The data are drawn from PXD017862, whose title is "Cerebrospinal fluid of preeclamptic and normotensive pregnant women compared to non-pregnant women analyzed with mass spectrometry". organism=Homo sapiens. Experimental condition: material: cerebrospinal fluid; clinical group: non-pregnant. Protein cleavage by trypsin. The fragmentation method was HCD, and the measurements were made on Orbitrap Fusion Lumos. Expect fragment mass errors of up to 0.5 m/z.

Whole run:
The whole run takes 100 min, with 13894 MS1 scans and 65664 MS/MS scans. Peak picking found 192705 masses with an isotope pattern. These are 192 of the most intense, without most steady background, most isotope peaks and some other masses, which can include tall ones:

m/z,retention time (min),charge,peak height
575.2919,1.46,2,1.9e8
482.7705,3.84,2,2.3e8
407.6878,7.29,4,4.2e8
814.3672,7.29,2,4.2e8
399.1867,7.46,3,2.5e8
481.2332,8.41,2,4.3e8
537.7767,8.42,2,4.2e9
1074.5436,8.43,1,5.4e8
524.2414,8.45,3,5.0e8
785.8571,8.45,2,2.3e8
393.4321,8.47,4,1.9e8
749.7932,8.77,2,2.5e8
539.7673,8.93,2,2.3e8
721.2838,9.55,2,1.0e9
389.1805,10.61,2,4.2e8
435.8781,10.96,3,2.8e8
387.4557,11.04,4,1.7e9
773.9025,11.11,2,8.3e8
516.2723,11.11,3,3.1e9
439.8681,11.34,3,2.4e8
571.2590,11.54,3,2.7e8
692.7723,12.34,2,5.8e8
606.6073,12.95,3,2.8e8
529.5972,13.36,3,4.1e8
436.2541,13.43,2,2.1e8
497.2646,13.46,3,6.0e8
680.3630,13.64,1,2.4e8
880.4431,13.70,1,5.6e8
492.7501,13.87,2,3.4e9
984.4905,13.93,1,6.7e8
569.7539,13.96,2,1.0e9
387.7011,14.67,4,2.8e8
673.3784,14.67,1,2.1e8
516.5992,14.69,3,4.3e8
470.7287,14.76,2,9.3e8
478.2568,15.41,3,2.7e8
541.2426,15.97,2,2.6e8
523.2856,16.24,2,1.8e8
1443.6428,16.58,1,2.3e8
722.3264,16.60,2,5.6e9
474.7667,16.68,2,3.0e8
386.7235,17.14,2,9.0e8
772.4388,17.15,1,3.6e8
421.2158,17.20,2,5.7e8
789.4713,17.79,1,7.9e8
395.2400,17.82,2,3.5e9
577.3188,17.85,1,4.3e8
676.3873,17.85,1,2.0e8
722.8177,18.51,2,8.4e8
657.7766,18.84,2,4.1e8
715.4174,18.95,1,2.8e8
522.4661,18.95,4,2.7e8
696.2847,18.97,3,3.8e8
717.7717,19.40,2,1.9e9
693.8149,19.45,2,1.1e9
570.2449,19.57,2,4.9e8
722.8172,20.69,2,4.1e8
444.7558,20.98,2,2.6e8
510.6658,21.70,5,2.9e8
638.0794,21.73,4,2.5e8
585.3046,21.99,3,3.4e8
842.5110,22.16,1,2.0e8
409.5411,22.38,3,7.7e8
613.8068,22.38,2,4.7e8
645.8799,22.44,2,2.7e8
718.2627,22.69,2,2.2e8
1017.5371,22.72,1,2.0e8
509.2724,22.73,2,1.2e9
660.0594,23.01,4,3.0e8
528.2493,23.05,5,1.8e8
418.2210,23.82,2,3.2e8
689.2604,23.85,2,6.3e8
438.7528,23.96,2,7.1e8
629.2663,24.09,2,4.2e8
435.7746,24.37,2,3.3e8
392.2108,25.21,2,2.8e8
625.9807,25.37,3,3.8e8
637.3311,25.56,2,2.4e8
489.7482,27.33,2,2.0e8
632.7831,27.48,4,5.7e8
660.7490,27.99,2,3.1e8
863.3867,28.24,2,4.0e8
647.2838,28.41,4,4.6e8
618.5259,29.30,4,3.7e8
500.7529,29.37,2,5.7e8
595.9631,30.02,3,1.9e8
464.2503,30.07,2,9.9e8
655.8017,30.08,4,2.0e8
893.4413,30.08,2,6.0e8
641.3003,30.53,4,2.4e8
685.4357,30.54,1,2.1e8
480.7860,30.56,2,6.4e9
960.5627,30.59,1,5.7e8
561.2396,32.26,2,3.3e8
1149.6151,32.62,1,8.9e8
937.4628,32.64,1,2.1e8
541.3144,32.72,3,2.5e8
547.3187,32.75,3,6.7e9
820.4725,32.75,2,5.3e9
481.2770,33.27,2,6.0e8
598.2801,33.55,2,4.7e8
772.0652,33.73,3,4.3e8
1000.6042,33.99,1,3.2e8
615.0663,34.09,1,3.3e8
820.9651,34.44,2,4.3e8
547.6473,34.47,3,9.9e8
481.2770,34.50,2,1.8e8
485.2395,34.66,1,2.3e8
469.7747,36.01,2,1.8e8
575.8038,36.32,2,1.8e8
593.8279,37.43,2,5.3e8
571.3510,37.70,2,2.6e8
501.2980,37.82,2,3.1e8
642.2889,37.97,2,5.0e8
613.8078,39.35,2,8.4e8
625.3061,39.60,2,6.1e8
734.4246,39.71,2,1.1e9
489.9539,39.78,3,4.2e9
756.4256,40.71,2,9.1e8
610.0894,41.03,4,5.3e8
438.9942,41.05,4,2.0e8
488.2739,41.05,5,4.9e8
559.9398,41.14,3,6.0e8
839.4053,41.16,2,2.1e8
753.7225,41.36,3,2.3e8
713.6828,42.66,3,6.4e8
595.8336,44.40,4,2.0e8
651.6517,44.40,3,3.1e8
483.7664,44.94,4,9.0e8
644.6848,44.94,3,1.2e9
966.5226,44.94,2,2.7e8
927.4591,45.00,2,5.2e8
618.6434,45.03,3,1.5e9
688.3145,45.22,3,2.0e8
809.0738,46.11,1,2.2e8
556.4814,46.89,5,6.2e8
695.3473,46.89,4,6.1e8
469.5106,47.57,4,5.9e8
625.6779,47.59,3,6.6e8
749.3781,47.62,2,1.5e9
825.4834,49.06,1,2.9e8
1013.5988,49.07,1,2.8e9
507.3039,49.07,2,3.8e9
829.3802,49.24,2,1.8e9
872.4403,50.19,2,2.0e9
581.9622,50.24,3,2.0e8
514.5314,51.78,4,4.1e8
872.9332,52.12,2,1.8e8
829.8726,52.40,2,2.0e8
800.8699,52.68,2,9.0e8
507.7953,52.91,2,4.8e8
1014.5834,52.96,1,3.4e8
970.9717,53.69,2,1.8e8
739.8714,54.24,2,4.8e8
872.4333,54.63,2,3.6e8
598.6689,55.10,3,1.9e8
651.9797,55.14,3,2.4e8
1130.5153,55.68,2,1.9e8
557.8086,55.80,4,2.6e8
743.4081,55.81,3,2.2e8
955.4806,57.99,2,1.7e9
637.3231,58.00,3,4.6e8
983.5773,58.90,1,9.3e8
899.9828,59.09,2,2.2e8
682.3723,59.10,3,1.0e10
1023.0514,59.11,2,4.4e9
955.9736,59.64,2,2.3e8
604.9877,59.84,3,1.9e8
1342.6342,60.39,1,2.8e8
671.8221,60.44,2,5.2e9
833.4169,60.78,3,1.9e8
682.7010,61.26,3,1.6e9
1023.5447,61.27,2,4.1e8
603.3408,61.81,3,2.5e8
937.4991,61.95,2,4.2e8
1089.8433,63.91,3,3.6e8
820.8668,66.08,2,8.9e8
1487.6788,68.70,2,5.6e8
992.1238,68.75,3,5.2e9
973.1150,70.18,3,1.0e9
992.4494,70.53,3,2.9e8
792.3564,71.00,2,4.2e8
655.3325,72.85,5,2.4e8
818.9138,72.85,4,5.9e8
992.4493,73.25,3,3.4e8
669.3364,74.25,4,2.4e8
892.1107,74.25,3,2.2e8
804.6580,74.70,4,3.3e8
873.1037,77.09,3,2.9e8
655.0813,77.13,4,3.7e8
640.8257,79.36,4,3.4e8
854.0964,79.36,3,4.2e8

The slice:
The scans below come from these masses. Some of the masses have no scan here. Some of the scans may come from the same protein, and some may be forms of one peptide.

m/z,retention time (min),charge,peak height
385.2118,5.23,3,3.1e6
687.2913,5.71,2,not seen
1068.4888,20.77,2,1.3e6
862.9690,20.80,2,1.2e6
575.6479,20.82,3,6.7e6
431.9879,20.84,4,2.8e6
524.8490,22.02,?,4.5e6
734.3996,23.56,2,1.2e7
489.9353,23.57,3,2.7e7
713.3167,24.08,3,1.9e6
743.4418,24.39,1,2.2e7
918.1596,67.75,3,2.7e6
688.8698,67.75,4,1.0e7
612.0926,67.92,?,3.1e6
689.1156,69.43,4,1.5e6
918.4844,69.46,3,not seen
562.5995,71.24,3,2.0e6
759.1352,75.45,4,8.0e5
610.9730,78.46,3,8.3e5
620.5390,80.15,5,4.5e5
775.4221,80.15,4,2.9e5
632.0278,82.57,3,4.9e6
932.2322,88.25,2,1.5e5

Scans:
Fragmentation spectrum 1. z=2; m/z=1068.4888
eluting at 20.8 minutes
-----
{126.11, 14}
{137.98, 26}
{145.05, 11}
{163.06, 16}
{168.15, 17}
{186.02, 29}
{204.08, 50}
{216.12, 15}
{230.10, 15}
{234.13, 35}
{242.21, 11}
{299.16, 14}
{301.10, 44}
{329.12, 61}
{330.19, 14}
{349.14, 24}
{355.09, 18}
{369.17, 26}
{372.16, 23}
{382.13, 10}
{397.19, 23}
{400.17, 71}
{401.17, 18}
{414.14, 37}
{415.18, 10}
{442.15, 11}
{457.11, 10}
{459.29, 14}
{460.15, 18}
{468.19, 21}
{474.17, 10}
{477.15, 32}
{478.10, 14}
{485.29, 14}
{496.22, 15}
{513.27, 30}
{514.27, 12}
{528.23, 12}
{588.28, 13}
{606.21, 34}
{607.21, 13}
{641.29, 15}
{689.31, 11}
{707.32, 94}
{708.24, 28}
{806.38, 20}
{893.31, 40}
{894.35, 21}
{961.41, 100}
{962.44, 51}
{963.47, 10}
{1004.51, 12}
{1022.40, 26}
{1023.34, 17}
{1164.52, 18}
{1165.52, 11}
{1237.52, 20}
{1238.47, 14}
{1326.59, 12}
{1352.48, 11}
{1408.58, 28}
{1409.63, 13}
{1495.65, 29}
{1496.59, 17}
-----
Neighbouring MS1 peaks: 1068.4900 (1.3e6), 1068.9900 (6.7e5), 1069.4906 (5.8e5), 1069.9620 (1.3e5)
Top candidate: VDNALQSGNSQESVTEQDSK
Est. probability: 0.99
Other contenders: -
Protein: Immunoglobulin kappa light chain (P0DOX7) (or a close relative)
Peaks accounted for: 961.41: y18++, 707.32: y6+, 400.17: b4+, 329.12: b3+, 301.10: a3+, 893.31: y8+, 234.13: y2+, 606.21: y5+, 477.15: y4+, 513.27: b5+, 1495.65: y14+, 708.24: y6+ 13C, 1408.58: y13+, 1022.40: y9+, 349.14: y3+, 372.16: a4+, 894.35: y8+ 13C, 1237.52: y11+, 806.38: y7+, 401.17: b4+ 13C, 460.15: y4-NH3+, 1496.59: y14+ 13C, 1023.34: y9+ 13C, 641.29: b6+, 496.22: b5-NH3+, 216.12: y2-H2O+, 1238.47: y11+ 13C, 485.29: a5+, 459.29: y4-H2O+, 607.21: y5+ 13C, 588.28: y5-H2O+, 1409.63: y13+ 13C, 1004.51: y9-H2O+, 514.27: b5+ 13C, 689.31: y6-H2O+, 382.13: b4-H2O+

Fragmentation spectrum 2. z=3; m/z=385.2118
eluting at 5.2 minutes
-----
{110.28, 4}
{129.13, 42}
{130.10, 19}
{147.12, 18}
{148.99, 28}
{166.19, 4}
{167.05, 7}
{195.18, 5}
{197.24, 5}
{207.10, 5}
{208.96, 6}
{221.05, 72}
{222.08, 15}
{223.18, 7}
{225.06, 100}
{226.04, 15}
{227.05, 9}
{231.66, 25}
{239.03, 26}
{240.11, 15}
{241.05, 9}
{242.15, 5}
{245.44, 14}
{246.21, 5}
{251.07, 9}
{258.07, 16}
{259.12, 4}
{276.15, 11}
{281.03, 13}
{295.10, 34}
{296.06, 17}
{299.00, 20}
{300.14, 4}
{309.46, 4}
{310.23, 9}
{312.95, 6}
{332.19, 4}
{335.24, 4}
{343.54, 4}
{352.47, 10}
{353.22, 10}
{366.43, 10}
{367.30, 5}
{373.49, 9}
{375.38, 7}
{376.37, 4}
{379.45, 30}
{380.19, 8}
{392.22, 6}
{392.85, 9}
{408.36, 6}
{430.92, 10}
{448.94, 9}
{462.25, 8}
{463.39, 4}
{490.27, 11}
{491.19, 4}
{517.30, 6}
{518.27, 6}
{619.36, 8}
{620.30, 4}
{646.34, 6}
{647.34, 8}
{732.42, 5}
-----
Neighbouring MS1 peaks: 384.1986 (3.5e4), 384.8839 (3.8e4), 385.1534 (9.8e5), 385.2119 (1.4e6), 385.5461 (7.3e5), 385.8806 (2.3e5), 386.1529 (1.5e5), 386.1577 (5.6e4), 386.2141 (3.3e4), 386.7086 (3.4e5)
Top candidate: QKLHELQ(deam)EK
Est. probability: 0.60
Other contenders: Q(deam)KLHELQEK - 0.25
The doubt is over which residue is modified.
Protein: Apolipoprotein A-I (APOA1, P02647)
Fragments explained for the first candidate: 129.13: y1-H2O+ or b2++, 379.45: p-H2O+++, 147.12: y1+, 258.07: y2-H2O+, 276.15: y2+, 430.92: b7-H2O++, 366.43: b6-H2O++, 392.85: y6++, 647.34: y5+, 375.38: b6++, 518.27: y4+

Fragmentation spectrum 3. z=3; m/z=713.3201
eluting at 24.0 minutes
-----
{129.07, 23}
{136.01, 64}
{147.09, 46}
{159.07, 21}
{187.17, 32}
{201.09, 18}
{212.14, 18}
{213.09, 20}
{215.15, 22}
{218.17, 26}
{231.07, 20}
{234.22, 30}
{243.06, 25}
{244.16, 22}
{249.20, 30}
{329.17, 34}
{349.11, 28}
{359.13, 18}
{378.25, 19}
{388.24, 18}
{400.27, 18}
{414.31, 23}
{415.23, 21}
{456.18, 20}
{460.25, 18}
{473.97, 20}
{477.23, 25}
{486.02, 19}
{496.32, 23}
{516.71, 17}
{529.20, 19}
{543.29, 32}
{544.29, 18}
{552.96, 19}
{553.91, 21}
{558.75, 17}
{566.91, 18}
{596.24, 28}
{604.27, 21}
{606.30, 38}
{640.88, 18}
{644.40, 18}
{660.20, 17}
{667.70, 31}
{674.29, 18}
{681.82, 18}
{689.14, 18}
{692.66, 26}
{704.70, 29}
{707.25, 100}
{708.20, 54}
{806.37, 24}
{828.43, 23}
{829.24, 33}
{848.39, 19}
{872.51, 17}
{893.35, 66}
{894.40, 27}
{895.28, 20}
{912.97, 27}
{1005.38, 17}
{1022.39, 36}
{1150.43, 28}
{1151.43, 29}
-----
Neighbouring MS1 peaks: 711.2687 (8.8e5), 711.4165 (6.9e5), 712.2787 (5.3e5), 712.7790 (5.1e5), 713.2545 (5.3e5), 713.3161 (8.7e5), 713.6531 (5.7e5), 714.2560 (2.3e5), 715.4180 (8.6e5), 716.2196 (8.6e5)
Top candidate: VDNALQSGN(deam)SQESVTEQDSK via the M+1 peak
Est. probability: 0.40
Other contenders: VDNALQ(deam)SGNSQ(deam)ESVTEQDSK - 0.10; VDNALQ(deam)SGN(deam)SQESVTEQDSK - 0.10; VDNALQSGN(deam)SQ(deam)ESVTEQDSK - 0.10
Protein: Immunoglobulin kappa light chain (P0DOX7) (or a close relative), if the peptide is right
Fragments explained for the first candidate: 707.25: y6+, 893.35: y8+, 708.20: y6+ 13C, 147.09: y1+, 606.30: y5+, 1022.39: y9+, 329.17: b3+, 187.17: a2+, 234.22: y2+, 1150.43: y10+, 349.11: y3+, 894.40: y8+ 13C, 477.23: y4+, 806.37: y7+, 129.07: y1-H2O+, 215.15: b2+, 400.27: b4+, 566.91: y10-H2O++, 1005.38: y9-NH3+

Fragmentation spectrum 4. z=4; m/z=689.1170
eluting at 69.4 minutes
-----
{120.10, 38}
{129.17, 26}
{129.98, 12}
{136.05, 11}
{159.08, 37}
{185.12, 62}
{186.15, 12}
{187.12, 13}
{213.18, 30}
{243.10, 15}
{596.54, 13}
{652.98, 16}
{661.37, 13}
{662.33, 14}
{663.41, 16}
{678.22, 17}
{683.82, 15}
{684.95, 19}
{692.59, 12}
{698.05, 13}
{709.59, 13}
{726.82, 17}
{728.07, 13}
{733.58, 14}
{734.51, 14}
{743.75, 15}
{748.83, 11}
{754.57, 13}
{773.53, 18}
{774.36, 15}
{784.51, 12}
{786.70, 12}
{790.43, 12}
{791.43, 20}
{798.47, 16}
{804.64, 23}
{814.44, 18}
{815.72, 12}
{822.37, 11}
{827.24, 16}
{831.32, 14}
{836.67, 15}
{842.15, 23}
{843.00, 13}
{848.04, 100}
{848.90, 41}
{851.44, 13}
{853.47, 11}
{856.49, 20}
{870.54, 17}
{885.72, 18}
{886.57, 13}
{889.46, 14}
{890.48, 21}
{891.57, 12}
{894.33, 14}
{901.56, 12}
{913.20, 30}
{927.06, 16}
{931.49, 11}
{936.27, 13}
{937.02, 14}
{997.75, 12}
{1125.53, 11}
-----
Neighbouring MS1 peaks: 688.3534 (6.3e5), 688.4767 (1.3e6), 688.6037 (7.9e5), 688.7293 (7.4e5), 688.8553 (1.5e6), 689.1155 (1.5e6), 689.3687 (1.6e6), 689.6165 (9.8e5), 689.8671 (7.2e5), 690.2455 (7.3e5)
Top candidate: VLTGNPRLDLQEINNWVQAQ(deam)MKGK
Est. probability: 0.35
Other contenders: VLTGNPRLDLQEINNWVQ(deam)AQMKGK - 0.20; VLTGNPRLDLQEIN(deam)NWVQAQMKGK - 0.15; VLTGNPRLDLQEINN(deam)WVQAQMKGK - 0.10
The doubt is over which residue is modified.
Protein: Pigment epithelium-derived factor (SERPINF1, P36955), if the peptide is right
Fragments explained for the first candidate: 848.04: y22+++, 185.12: a2+, 159.08: immonium W, 213.18: b2+, 129.17: y1-H2O+, 890.48: y8+, 791.43: y7+, 684.95: p-H2O++++, 814.44: y21+++, 885.72: y23+++ or y15-H2O++, 652.98: y11++, 663.41: y6+, 894.33: y15++, 851.44: b8+, 709.59: y12++, 187.12: y2-NH3+, 891.57: y8+ 13C

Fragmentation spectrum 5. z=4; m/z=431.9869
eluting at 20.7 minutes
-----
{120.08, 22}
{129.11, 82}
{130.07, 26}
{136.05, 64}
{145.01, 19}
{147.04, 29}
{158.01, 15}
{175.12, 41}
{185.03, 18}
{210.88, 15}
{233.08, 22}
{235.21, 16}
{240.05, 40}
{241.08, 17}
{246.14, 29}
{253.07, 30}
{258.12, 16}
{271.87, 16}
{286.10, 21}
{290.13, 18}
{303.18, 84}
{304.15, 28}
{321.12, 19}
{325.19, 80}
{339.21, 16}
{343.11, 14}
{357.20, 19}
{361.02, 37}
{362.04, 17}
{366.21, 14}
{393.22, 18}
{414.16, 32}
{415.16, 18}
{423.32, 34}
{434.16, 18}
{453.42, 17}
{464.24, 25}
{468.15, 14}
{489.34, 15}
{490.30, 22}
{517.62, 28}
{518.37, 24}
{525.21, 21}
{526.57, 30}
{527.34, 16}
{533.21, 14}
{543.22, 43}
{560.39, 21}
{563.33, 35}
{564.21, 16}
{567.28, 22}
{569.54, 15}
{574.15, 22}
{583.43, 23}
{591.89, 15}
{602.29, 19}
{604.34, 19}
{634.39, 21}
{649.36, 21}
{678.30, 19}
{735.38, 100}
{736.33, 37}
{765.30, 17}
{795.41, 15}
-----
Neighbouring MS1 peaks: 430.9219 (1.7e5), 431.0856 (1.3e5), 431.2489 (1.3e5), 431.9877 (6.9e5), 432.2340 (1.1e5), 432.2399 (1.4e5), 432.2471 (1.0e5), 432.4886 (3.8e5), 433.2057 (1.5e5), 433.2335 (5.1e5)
Top candidate: Q(deam)KVEPLRAELQEGAR
Est. probability: 0.80
Other contenders: QKVEPLR(cit)AELQEGAR - 0.10
The doubt is over which residue is modified.
Protein: Apolipoprotein A-I (APOA1, P02647)
Fragments explained for the first candidate: 303.18: y3+, 175.12: y1+, 240.05: b2-H2O+, 246.14: y2+, 583.43: b5+ or b10++, 560.39: y5+, 357.20: b3+, 339.21: b3-H2O+, 258.12: b2+

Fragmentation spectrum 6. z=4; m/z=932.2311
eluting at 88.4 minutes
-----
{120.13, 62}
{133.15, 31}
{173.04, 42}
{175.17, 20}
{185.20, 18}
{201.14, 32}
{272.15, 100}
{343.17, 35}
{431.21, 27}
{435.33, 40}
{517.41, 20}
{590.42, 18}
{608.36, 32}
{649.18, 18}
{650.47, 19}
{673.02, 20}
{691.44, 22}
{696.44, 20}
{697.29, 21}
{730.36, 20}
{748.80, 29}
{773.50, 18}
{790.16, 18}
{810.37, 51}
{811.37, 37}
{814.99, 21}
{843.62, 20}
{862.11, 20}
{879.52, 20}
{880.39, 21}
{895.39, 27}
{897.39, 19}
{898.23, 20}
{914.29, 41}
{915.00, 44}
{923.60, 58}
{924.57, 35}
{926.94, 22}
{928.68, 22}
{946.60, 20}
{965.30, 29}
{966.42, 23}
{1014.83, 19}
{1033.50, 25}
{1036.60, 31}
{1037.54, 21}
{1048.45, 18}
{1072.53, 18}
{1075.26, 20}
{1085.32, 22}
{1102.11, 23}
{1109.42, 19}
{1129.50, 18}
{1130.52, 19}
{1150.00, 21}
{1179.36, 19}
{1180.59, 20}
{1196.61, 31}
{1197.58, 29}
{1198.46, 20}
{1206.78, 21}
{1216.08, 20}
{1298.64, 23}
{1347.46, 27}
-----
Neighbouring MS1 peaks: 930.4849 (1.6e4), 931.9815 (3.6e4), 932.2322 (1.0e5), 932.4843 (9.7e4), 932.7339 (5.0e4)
Top candidate: TVAAPSVFIFPPSDEQ(deam)LKSGTASVVC(cam)LLNNFYPR
Est. probability: 0.25
Other contenders: TVAAPSVFIFPPSDEQLKSGTASVVC(cam)LLN(deam)NFYPR - 0.25; TVAAPSVFIFPPSDEQLKSGTASVVC(cam)LLNNFYPR via the M+1 peak - 0.20; TVAAPSVFIFPPSDEQLKSGTASVVC(cam)LLNN(deam)FYPR - 0.15
Protein: Immunoglobulin kappa light chain (P0DOX7) (or a close relative), if the peptide is right
Fragments explained for the first candidate: 272.15: y2+ or b3+, 120.13: immonium F, 923.60: y7+, 810.37: y6+, 173.04: a2+, 435.33: y3+, 343.17: b4+, 924.57: y7+ 13C, 201.14: b2+, 608.36: b7-H2O+, 1036.60: y8+, 1196.61: y9+, 1197.58: y9+ 13C, 965.30: b18++, 1347.46: y24++, 1033.50: b10+, 1298.64: y23++, 1206.78: y21++, 1037.54: y8+ 13C, 696.44: y5+, 175.17: y1+, 517.41: b10++, 1216.08: b24++, 1130.52: b11+, 773.50: b8+

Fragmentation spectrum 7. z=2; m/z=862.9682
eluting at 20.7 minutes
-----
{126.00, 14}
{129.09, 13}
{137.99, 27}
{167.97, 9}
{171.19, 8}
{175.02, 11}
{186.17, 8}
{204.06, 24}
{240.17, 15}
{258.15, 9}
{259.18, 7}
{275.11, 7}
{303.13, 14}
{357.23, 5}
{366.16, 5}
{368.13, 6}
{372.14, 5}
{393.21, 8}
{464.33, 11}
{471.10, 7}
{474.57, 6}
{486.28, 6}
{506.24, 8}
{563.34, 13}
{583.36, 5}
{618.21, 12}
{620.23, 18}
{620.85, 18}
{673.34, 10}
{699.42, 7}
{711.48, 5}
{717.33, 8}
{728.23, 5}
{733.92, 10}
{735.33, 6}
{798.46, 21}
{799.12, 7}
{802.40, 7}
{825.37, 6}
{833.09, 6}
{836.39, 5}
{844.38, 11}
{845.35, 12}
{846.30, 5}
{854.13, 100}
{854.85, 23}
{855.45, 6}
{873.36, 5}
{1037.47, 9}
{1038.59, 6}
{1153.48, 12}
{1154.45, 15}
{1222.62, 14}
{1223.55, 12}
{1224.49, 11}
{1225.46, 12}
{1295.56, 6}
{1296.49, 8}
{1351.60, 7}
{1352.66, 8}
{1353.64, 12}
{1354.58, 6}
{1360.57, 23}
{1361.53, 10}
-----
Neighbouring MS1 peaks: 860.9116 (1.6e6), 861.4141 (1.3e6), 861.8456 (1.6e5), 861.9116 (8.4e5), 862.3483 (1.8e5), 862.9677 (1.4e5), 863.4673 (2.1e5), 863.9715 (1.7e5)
Top candidate: Q(deam)KVEPLRAELQEGAR
Est. probability: 0.99
Other contenders: -
Protein: Apolipoprotein A-I (APOA1, P02647)
Peaks accounted for: 854.13: p-H2O++, 854.85: p-NH3++, 798.46: y14++, 620.23: y11++, 240.17: b2-H2O+, 1222.62: y11-NH3+, 303.13: y3+, 1223.55: y11-NH3+ 13C, 175.02: y1+, 673.34: y6+, 258.15: b2+, 802.40: y7+, 1351.60: y12-NH3+, 855.45: y8-H2O+, 486.28: b4+, 357.23: b3+, 583.36: b5+, 873.36: y8+

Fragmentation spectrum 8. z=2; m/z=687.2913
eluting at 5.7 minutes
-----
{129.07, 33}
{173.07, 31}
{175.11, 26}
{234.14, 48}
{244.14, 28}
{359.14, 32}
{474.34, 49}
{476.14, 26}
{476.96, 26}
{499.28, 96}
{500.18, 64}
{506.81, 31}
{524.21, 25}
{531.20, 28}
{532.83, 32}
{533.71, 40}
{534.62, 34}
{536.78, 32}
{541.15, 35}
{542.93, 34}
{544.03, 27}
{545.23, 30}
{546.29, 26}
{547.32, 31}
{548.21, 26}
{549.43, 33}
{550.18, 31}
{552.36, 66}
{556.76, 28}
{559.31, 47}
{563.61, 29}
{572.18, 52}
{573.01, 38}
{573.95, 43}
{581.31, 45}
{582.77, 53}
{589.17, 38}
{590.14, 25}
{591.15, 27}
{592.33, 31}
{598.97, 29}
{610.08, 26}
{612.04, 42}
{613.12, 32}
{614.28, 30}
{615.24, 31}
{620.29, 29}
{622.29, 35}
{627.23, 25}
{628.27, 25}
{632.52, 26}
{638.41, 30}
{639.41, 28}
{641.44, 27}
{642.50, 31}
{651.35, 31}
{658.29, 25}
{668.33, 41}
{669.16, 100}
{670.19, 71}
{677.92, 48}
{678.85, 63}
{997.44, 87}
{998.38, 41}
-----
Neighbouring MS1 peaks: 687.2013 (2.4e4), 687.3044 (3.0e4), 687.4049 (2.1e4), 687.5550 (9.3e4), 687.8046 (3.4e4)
Top candidate: C(cam)TDPGEVDHSTR
Est. probability: 0.99
Other contenders: -
Protein: Seizure 6-like protein (SEZ6L, Q9BYH1)
Peaks accounted for: 499.28: y9++, 997.44: y9+, 474.34: b4+, 234.14: a2+, 998.38: y9+ 13C, 359.14: b3-H2O+, 615.24: y5+, 531.20: b5+, 244.14: b2-H2O+, 556.76: y10++, 175.11: y1+

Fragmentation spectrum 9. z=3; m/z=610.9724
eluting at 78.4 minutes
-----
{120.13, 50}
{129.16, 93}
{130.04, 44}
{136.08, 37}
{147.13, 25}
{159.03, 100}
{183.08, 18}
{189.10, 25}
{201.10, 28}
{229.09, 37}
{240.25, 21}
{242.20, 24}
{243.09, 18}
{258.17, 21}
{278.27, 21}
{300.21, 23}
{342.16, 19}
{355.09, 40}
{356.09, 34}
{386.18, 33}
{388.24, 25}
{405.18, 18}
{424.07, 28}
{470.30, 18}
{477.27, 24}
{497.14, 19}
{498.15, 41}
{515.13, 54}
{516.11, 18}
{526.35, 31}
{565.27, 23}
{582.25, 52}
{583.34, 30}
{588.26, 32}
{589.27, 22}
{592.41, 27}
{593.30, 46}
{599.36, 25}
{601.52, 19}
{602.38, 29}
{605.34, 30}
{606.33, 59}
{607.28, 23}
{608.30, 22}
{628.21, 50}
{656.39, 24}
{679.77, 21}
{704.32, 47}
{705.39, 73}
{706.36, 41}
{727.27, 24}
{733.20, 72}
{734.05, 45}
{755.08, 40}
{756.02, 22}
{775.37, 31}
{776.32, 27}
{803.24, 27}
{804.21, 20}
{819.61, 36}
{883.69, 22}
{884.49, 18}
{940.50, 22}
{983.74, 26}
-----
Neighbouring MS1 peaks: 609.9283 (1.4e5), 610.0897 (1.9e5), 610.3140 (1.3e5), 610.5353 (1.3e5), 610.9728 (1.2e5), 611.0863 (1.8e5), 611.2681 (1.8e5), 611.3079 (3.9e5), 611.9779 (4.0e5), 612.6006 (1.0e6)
Top candidate: LDLQEINNWVQ(deam)AQMK
Est. probability: 0.80
Other contenders: LDLQEIN(deam)NWVQAQMK - 0.05; LDLQEINNWVQAQ(deam)MK - 0.05
The doubt is over which residue is modified.
Protein: Pigment epithelium-derived factor (SERPINF1, P36955)
Fragments explained for the first candidate: 159.03: immonium W, 129.16: y1-H2O+, 705.39: y6+, 606.33: y5+, 706.36: y6+ 13C, 229.09: b2+, 588.26: y5-H2O+, 605.34: p-H2O+++, 201.10: a2+, 388.24: y3-H2O+, 599.36: b5+, 147.13: y1+, 477.27: y4+, 607.28: y5+ 13C, 940.50: b8+, 278.27: y2+, 342.16: b3+, 470.30: b4+

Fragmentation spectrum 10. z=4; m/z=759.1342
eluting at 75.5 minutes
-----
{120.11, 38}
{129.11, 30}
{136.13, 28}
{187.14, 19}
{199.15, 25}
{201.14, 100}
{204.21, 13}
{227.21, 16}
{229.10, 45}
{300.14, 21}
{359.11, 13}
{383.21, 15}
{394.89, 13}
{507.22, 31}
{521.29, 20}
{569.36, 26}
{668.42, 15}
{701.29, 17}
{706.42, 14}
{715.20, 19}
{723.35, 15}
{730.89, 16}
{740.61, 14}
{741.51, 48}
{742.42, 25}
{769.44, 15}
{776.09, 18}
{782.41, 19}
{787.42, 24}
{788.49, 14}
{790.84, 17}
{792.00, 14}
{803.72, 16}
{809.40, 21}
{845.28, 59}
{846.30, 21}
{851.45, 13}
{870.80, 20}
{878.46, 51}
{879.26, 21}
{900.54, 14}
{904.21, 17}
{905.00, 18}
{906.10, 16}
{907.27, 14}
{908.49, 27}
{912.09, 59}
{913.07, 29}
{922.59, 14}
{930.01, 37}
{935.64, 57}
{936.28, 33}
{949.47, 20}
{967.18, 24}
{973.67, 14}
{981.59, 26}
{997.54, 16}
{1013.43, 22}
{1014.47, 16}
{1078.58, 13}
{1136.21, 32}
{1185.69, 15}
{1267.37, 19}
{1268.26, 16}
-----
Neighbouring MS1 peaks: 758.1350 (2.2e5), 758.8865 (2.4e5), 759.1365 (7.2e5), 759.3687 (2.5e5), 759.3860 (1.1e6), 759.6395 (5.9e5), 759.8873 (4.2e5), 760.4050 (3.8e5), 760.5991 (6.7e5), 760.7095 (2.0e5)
Top candidate: DLATVYVDVLKDSGRDYVSQFEGSALGK via the M+1 peak
Est. probability: 0.75
Other contenders: DLATVYVDVLKDSGRDYVSQ(deam)FEGSALGK - 0.05
Protein: Apolipoprotein A-I (APOA1, P02647)
Fragments explained for the first candidate: 201.14: a2+, 845.28: y23+++, 912.09: y25+++, 935.64: y26+++, 878.46: y24+++, 229.10: b2+, 120.11: immonium F, 936.28: y9+, 1136.21: y21++, 129.11: y1-H2O+, 136.13: immonium Y, 908.49: y17++, 300.14: b3+, 1267.37: y23++, 187.14: y2-NH3+, 790.84: y22+++, 1185.69: y22++, 383.21: b4-H2O+, 1078.58: y20++, 204.21: y2+

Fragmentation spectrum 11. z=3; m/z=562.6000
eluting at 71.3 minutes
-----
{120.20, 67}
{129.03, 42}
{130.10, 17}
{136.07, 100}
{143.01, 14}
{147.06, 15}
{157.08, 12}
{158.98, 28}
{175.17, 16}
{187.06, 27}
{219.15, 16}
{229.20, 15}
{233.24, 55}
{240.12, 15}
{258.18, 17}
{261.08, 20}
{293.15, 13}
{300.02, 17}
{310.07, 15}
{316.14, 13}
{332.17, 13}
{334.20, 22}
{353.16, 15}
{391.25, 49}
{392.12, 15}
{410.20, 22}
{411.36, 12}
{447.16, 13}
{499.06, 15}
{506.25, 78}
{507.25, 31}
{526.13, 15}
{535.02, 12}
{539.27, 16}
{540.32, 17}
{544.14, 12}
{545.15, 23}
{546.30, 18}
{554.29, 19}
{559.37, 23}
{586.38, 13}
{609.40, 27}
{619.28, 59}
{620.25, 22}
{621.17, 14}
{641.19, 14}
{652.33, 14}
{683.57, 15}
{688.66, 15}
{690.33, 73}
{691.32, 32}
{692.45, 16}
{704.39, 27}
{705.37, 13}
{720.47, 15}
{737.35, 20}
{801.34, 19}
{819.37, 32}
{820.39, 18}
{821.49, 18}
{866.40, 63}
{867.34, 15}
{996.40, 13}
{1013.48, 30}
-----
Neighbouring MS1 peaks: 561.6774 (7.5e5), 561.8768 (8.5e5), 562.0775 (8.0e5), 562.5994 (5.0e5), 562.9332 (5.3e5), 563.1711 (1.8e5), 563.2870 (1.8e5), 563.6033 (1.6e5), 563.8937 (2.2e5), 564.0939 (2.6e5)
Top candidate: EQLGEFYEALDCLR
Est. probability: 0.99
Other contenders: -
Protein: Alpha-1-acid glycoprotein 1 (ORM1, P02763)
Peaks accounted for: 136.07: immonium Y, 506.25: y4+, 690.33: y6+, 120.20: immonium F, 619.28: y5+, 391.25: y3+, 691.32: y6+ 13C, 819.37: y7+, 507.25: y4+ 13C, 704.39: b6+, 410.20: y7++ or b4-H2O+, 620.25: y5+ 13C, 820.39: y7+ 13C, 258.18: b2+, 175.17: y1+, 539.27: b5-H2O+, 353.16: b3-H2O+, 392.12: y3+ 13C, 240.12: b2-H2O+, 705.37: b6+ 13C, 996.40: b8+, 157.08: y1-H2O+

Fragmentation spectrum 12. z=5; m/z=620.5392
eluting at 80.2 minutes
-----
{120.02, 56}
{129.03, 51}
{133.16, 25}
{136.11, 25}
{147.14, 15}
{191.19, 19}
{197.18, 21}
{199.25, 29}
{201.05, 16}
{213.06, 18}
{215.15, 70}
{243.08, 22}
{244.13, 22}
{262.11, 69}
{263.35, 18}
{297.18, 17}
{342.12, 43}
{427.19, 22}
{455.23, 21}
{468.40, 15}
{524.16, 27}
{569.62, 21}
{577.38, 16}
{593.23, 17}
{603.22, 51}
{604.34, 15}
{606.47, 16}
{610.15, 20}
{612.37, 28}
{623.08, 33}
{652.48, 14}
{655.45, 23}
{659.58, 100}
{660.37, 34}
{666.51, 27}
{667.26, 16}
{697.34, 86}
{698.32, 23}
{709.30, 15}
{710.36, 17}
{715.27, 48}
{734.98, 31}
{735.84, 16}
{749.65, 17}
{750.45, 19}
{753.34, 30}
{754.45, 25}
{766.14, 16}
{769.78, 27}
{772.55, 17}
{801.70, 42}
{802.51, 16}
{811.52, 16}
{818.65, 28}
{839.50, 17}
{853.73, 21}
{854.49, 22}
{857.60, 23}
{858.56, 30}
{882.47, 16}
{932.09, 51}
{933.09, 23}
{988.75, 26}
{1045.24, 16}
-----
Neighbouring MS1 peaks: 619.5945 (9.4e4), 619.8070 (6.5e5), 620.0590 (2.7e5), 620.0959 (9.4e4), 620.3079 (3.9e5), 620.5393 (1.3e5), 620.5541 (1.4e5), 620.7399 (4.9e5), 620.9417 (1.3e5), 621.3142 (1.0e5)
Top candidate: EIPDEISILLLGVAHFKGQWVTKFDSR
Est. probability: 0.99
Other contenders: -
Protein: Pigment epithelium-derived factor (SERPINF1, P36955)
Peaks accounted for: 659.58: y17+++, 215.15: a2+, 262.11: y2+, 120.02: immonium F, 932.09: y16++, 734.98: y19+++, 753.34: y6+, 612.37: y10++, 818.65: y13++, 524.16: y4+, 988.75: y17++, 244.13: y2-H2O+, 243.08: b2+, 427.19: a4+ or y7++, 455.23: b4+, 772.55: y20+++, 1045.24: y18++, 652.48: y5+

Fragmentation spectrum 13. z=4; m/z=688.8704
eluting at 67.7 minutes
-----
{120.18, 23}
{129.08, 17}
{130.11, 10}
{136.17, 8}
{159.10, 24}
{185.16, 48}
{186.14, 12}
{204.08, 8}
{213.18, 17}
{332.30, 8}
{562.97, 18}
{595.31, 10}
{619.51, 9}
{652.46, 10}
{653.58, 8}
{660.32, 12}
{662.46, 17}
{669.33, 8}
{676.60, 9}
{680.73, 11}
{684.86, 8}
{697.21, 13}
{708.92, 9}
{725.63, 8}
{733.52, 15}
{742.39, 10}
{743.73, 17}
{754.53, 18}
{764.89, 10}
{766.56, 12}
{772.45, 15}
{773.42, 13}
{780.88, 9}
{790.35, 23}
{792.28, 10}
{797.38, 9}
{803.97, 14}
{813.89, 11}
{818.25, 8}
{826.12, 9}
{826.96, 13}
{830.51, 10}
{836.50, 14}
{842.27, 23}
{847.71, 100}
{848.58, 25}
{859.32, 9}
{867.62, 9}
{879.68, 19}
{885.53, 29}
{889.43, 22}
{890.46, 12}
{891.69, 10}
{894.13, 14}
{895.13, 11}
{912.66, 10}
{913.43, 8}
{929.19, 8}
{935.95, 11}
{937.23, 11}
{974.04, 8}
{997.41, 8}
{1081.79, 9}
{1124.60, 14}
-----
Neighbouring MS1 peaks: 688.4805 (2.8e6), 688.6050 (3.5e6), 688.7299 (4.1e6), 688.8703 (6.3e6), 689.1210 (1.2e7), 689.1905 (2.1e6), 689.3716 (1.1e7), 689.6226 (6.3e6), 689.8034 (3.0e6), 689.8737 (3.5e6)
Top candidate: VLTGNPRLDLQEINNWVQAQMKGK
Est. probability: 0.99
Other contenders: -
Protein: Pigment epithelium-derived factor (SERPINF1, P36955)
Peaks accounted for: 847.71: y22+++, 185.16: a2+, 159.10: immonium W, 790.35: y7+, 889.43: y8+, 129.08: y1-H2O+, 662.46: y6+, 213.18: b2+, 772.45: y7-H2O+, 894.13: y15++, 890.46: y8+ 13C, 813.89: y21+++, 652.46: y11++, 708.92: y12++, 1081.79: b19++, 332.30: y3+, 725.63: b13++, 669.33: b12++, 204.08: y2+

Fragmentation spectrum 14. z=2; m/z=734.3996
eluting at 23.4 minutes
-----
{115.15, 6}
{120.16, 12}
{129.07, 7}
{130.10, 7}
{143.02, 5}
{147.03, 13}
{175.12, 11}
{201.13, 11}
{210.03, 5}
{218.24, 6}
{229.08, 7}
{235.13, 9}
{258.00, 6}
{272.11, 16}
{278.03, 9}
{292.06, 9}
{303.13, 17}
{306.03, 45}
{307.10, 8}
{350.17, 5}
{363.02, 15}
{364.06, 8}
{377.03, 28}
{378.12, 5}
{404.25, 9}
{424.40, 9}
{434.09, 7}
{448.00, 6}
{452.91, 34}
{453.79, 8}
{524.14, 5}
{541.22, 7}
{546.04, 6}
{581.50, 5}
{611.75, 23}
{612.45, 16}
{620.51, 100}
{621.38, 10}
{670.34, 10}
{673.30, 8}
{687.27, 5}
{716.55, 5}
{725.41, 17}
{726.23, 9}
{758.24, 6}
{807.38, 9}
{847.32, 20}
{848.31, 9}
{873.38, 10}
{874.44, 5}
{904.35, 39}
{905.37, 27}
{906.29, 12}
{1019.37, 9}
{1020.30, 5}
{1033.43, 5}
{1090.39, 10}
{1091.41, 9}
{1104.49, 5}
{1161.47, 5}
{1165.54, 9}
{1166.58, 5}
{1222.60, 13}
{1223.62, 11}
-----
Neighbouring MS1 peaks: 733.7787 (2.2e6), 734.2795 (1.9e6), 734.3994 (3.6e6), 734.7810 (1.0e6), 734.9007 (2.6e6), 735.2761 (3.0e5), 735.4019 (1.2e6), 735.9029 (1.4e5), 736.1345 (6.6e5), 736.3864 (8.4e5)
Compared with scan 7, the neutral mass is about 257.14 Da lighter. Shared peaks include scan 7's y1+, y3+, y6+, y8+ and y11++.
Top candidate: VEPLRAELQEGAR
Est. probability: 0.98
Other contenders: -
Protein: Apolipoprotein A-I (APOA1, P02647)
Peaks accounted for: 620.51: y11++, 725.41: p-H2O++, 303.13: y3+, 1222.60: b11+, 175.12: y1+, 1223.62: b11+ 13C, 201.13: a2+, 873.38: y8+, 1019.37: b9-NH3+, 1165.54: b10+, 673.30: y6+, 1166.58: b10+ 13C, 874.44: y8+ 13C, 1020.30: b9-NH3+ 13C

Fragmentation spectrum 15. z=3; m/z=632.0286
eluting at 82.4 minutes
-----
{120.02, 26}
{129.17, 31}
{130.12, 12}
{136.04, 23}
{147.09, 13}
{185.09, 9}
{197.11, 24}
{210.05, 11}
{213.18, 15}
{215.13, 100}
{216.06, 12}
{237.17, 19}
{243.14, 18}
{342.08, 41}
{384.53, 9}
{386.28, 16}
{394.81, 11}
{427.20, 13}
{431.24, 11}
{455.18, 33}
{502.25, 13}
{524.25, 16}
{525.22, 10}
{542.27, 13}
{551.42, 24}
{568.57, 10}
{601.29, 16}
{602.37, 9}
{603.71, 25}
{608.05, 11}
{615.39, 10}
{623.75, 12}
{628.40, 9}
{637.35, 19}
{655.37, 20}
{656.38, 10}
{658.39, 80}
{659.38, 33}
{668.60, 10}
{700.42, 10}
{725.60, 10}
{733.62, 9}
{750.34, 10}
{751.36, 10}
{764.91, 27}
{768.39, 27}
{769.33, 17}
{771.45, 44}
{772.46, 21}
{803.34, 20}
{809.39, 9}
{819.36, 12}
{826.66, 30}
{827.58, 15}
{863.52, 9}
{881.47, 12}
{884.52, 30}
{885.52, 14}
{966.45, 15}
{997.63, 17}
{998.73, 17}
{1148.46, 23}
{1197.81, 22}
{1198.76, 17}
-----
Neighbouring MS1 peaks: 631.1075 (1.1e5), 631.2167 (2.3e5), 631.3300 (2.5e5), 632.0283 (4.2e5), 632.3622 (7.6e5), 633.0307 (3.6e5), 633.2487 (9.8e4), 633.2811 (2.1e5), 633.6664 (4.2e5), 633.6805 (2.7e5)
Relative to scan 12, this peptide measures about 1204.60 Da lighter. Shared peaks include that scan's b2+ and b4+. Moved by the same mass, divided by the ion's charge: scan 12's y17++ to 386.28 (y7++ here).
Top candidate: EIPDEISILLLGVAHFK
Est. probability: 0.99
Other contenders: -
Protein: Pigment epithelium-derived factor (SERPINF1, P36955)
Peaks accounted for: 215.13: a2+, 658.39: y6+, 771.45: y7+, 659.38: y6+ 13C, 455.18: b4+, 129.17: y1-H2O+, 826.66: y15++, 884.52: y8+, 120.02: immonium F, 1197.81: y11+, 772.46: y7+ 13C, 243.14: b2+, 997.63: y9+, 1198.76: y11+ 13C, 386.28: y7++, 601.29: y5+, 885.52: y8+ 13C, 427.20: a4+, 502.25: y4+, 147.09: y1+, 431.24: y3+

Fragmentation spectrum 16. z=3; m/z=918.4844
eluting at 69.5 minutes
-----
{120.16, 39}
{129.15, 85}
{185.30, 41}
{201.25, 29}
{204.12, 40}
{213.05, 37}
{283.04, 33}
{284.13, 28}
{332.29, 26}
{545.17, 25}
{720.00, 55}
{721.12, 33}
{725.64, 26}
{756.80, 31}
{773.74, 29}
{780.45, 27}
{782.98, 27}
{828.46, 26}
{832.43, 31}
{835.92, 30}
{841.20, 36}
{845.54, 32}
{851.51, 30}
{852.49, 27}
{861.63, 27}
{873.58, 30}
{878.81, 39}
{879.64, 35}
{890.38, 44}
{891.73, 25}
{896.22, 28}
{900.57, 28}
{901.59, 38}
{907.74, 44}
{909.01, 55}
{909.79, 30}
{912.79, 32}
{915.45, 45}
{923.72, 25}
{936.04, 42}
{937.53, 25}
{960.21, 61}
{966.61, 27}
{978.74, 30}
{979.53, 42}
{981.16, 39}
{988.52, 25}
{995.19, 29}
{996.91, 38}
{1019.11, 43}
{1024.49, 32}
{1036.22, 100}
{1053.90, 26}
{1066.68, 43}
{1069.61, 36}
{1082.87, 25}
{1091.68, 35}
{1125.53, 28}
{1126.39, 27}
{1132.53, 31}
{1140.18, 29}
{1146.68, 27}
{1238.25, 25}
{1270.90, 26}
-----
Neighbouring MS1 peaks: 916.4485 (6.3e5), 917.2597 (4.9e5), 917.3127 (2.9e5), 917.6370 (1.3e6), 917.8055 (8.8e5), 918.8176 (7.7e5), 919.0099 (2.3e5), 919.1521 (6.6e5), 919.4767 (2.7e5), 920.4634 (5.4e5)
Top candidate: VLTGNPRLDLQEINNWVQAQ(deam)MKGK
Est. probability: 0.30
Other contenders: VLTGNPRLDLQEINNWVQ(deam)AQMKGK - 0.25; VLTGNPRLDLQEIN(deam)NWVQAQMKGK - 0.10; VLTGNPRLDLQ(deam)EINNWVQAQMKGK - 0.05
The doubt is over which residue is modified.
Protein: Pigment epithelium-derived factor (SERPINF1, P36955), if the peptide is right
Fragments explained for the first candidate: 890.38: y8+, 204.12: y2+, 213.05: b2+, 912.79: p-H2O+++, 851.51: b8+, 773.74: y13++ or b14-H2O++, 966.61: b9+, 1270.90: y22++, 332.29: y3+ or y6++, 725.64: b13++

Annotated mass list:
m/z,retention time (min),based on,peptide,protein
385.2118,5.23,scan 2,QKLHELQ(deam)EK (site uncertain),APOA1
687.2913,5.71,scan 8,C(cam)TDPGEVDHSTR,SEZ6L
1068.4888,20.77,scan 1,VDNALQSGNSQESVTEQDSK,Immunoglobulin kappa light chain (P0DOX7) (or a close relative)
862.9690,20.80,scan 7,Q(deam)KVEPLRAELQEGAR,APOA1
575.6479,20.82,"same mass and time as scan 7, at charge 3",Q(deam)KVEPLRAELQEGAR,APOA1
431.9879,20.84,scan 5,Q(deam)KVEPLRAELQEGAR (site uncertain),APOA1
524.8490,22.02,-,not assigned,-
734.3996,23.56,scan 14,VEPLRAELQEGAR,APOA1
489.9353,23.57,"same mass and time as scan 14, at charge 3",VEPLRAELQEGAR,APOA1
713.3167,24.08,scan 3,VDNALQSGN(deam)SQESVTEQDSK via the M+1 peak (only a guess),"Immunoglobulin kappa light chain (P0DOX7) (or a close relative), if the peptide is right"
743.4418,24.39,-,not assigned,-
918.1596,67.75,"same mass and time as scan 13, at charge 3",VLTGNPRLDLQEINNWVQAQMKGK,SERPINF1
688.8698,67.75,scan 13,VLTGNPRLDLQEINNWVQAQMKGK,SERPINF1
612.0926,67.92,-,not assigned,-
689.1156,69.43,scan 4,VLTGNPRLDLQEINNWVQAQ(deam)MKGK (only a guess),"SERPINF1, if the peptide is right"
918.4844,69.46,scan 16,VLTGNPRLDLQEINNWVQAQ(deam)MKGK (only a guess),"SERPINF1, if the peptide is right"
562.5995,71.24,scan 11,EQLGEFYEALDCLR,ORM1
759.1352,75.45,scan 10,DLATVYVDVLKDSGRDYVSQFEGSALGK via the M+1 peak (modification uncertain),APOA1
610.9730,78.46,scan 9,LDLQEINNWVQ(deam)AQMK (site uncertain),SERPINF1
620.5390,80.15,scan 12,EIPDEISILLLGVAHFKGQWVTKFDSR,SERPINF1
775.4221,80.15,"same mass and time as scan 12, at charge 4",EIPDEISILLLGVAHFKGQWVTKFDSR,SERPINF1
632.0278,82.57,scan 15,EIPDEISILLLGVAHFK,SERPINF1
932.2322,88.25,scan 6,TVAAPSVFIFPPSDEQ(deam)LKSGTASVVC(cam)LLNNFYPR (only a guess),"Immunoglobulin kappa light chain (P0DOX7) (or a close relative), if the peptide is right"

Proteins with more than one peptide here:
- Scans 2, 5, 7, 10 and 14: 4 peptides of Apolipoprotein A-I (APOA1, P02647). These scans cover residues 37-64 and 141-164 of its 267 residues.
- Scans 9, 12, 13 and 15: 4 peptides of Pigment epithelium-derived factor (SERPINF1, P36955). These scans cover residues 168-191 and 198-224 of its 418 residues. Scans 4 and 16 may belong here too.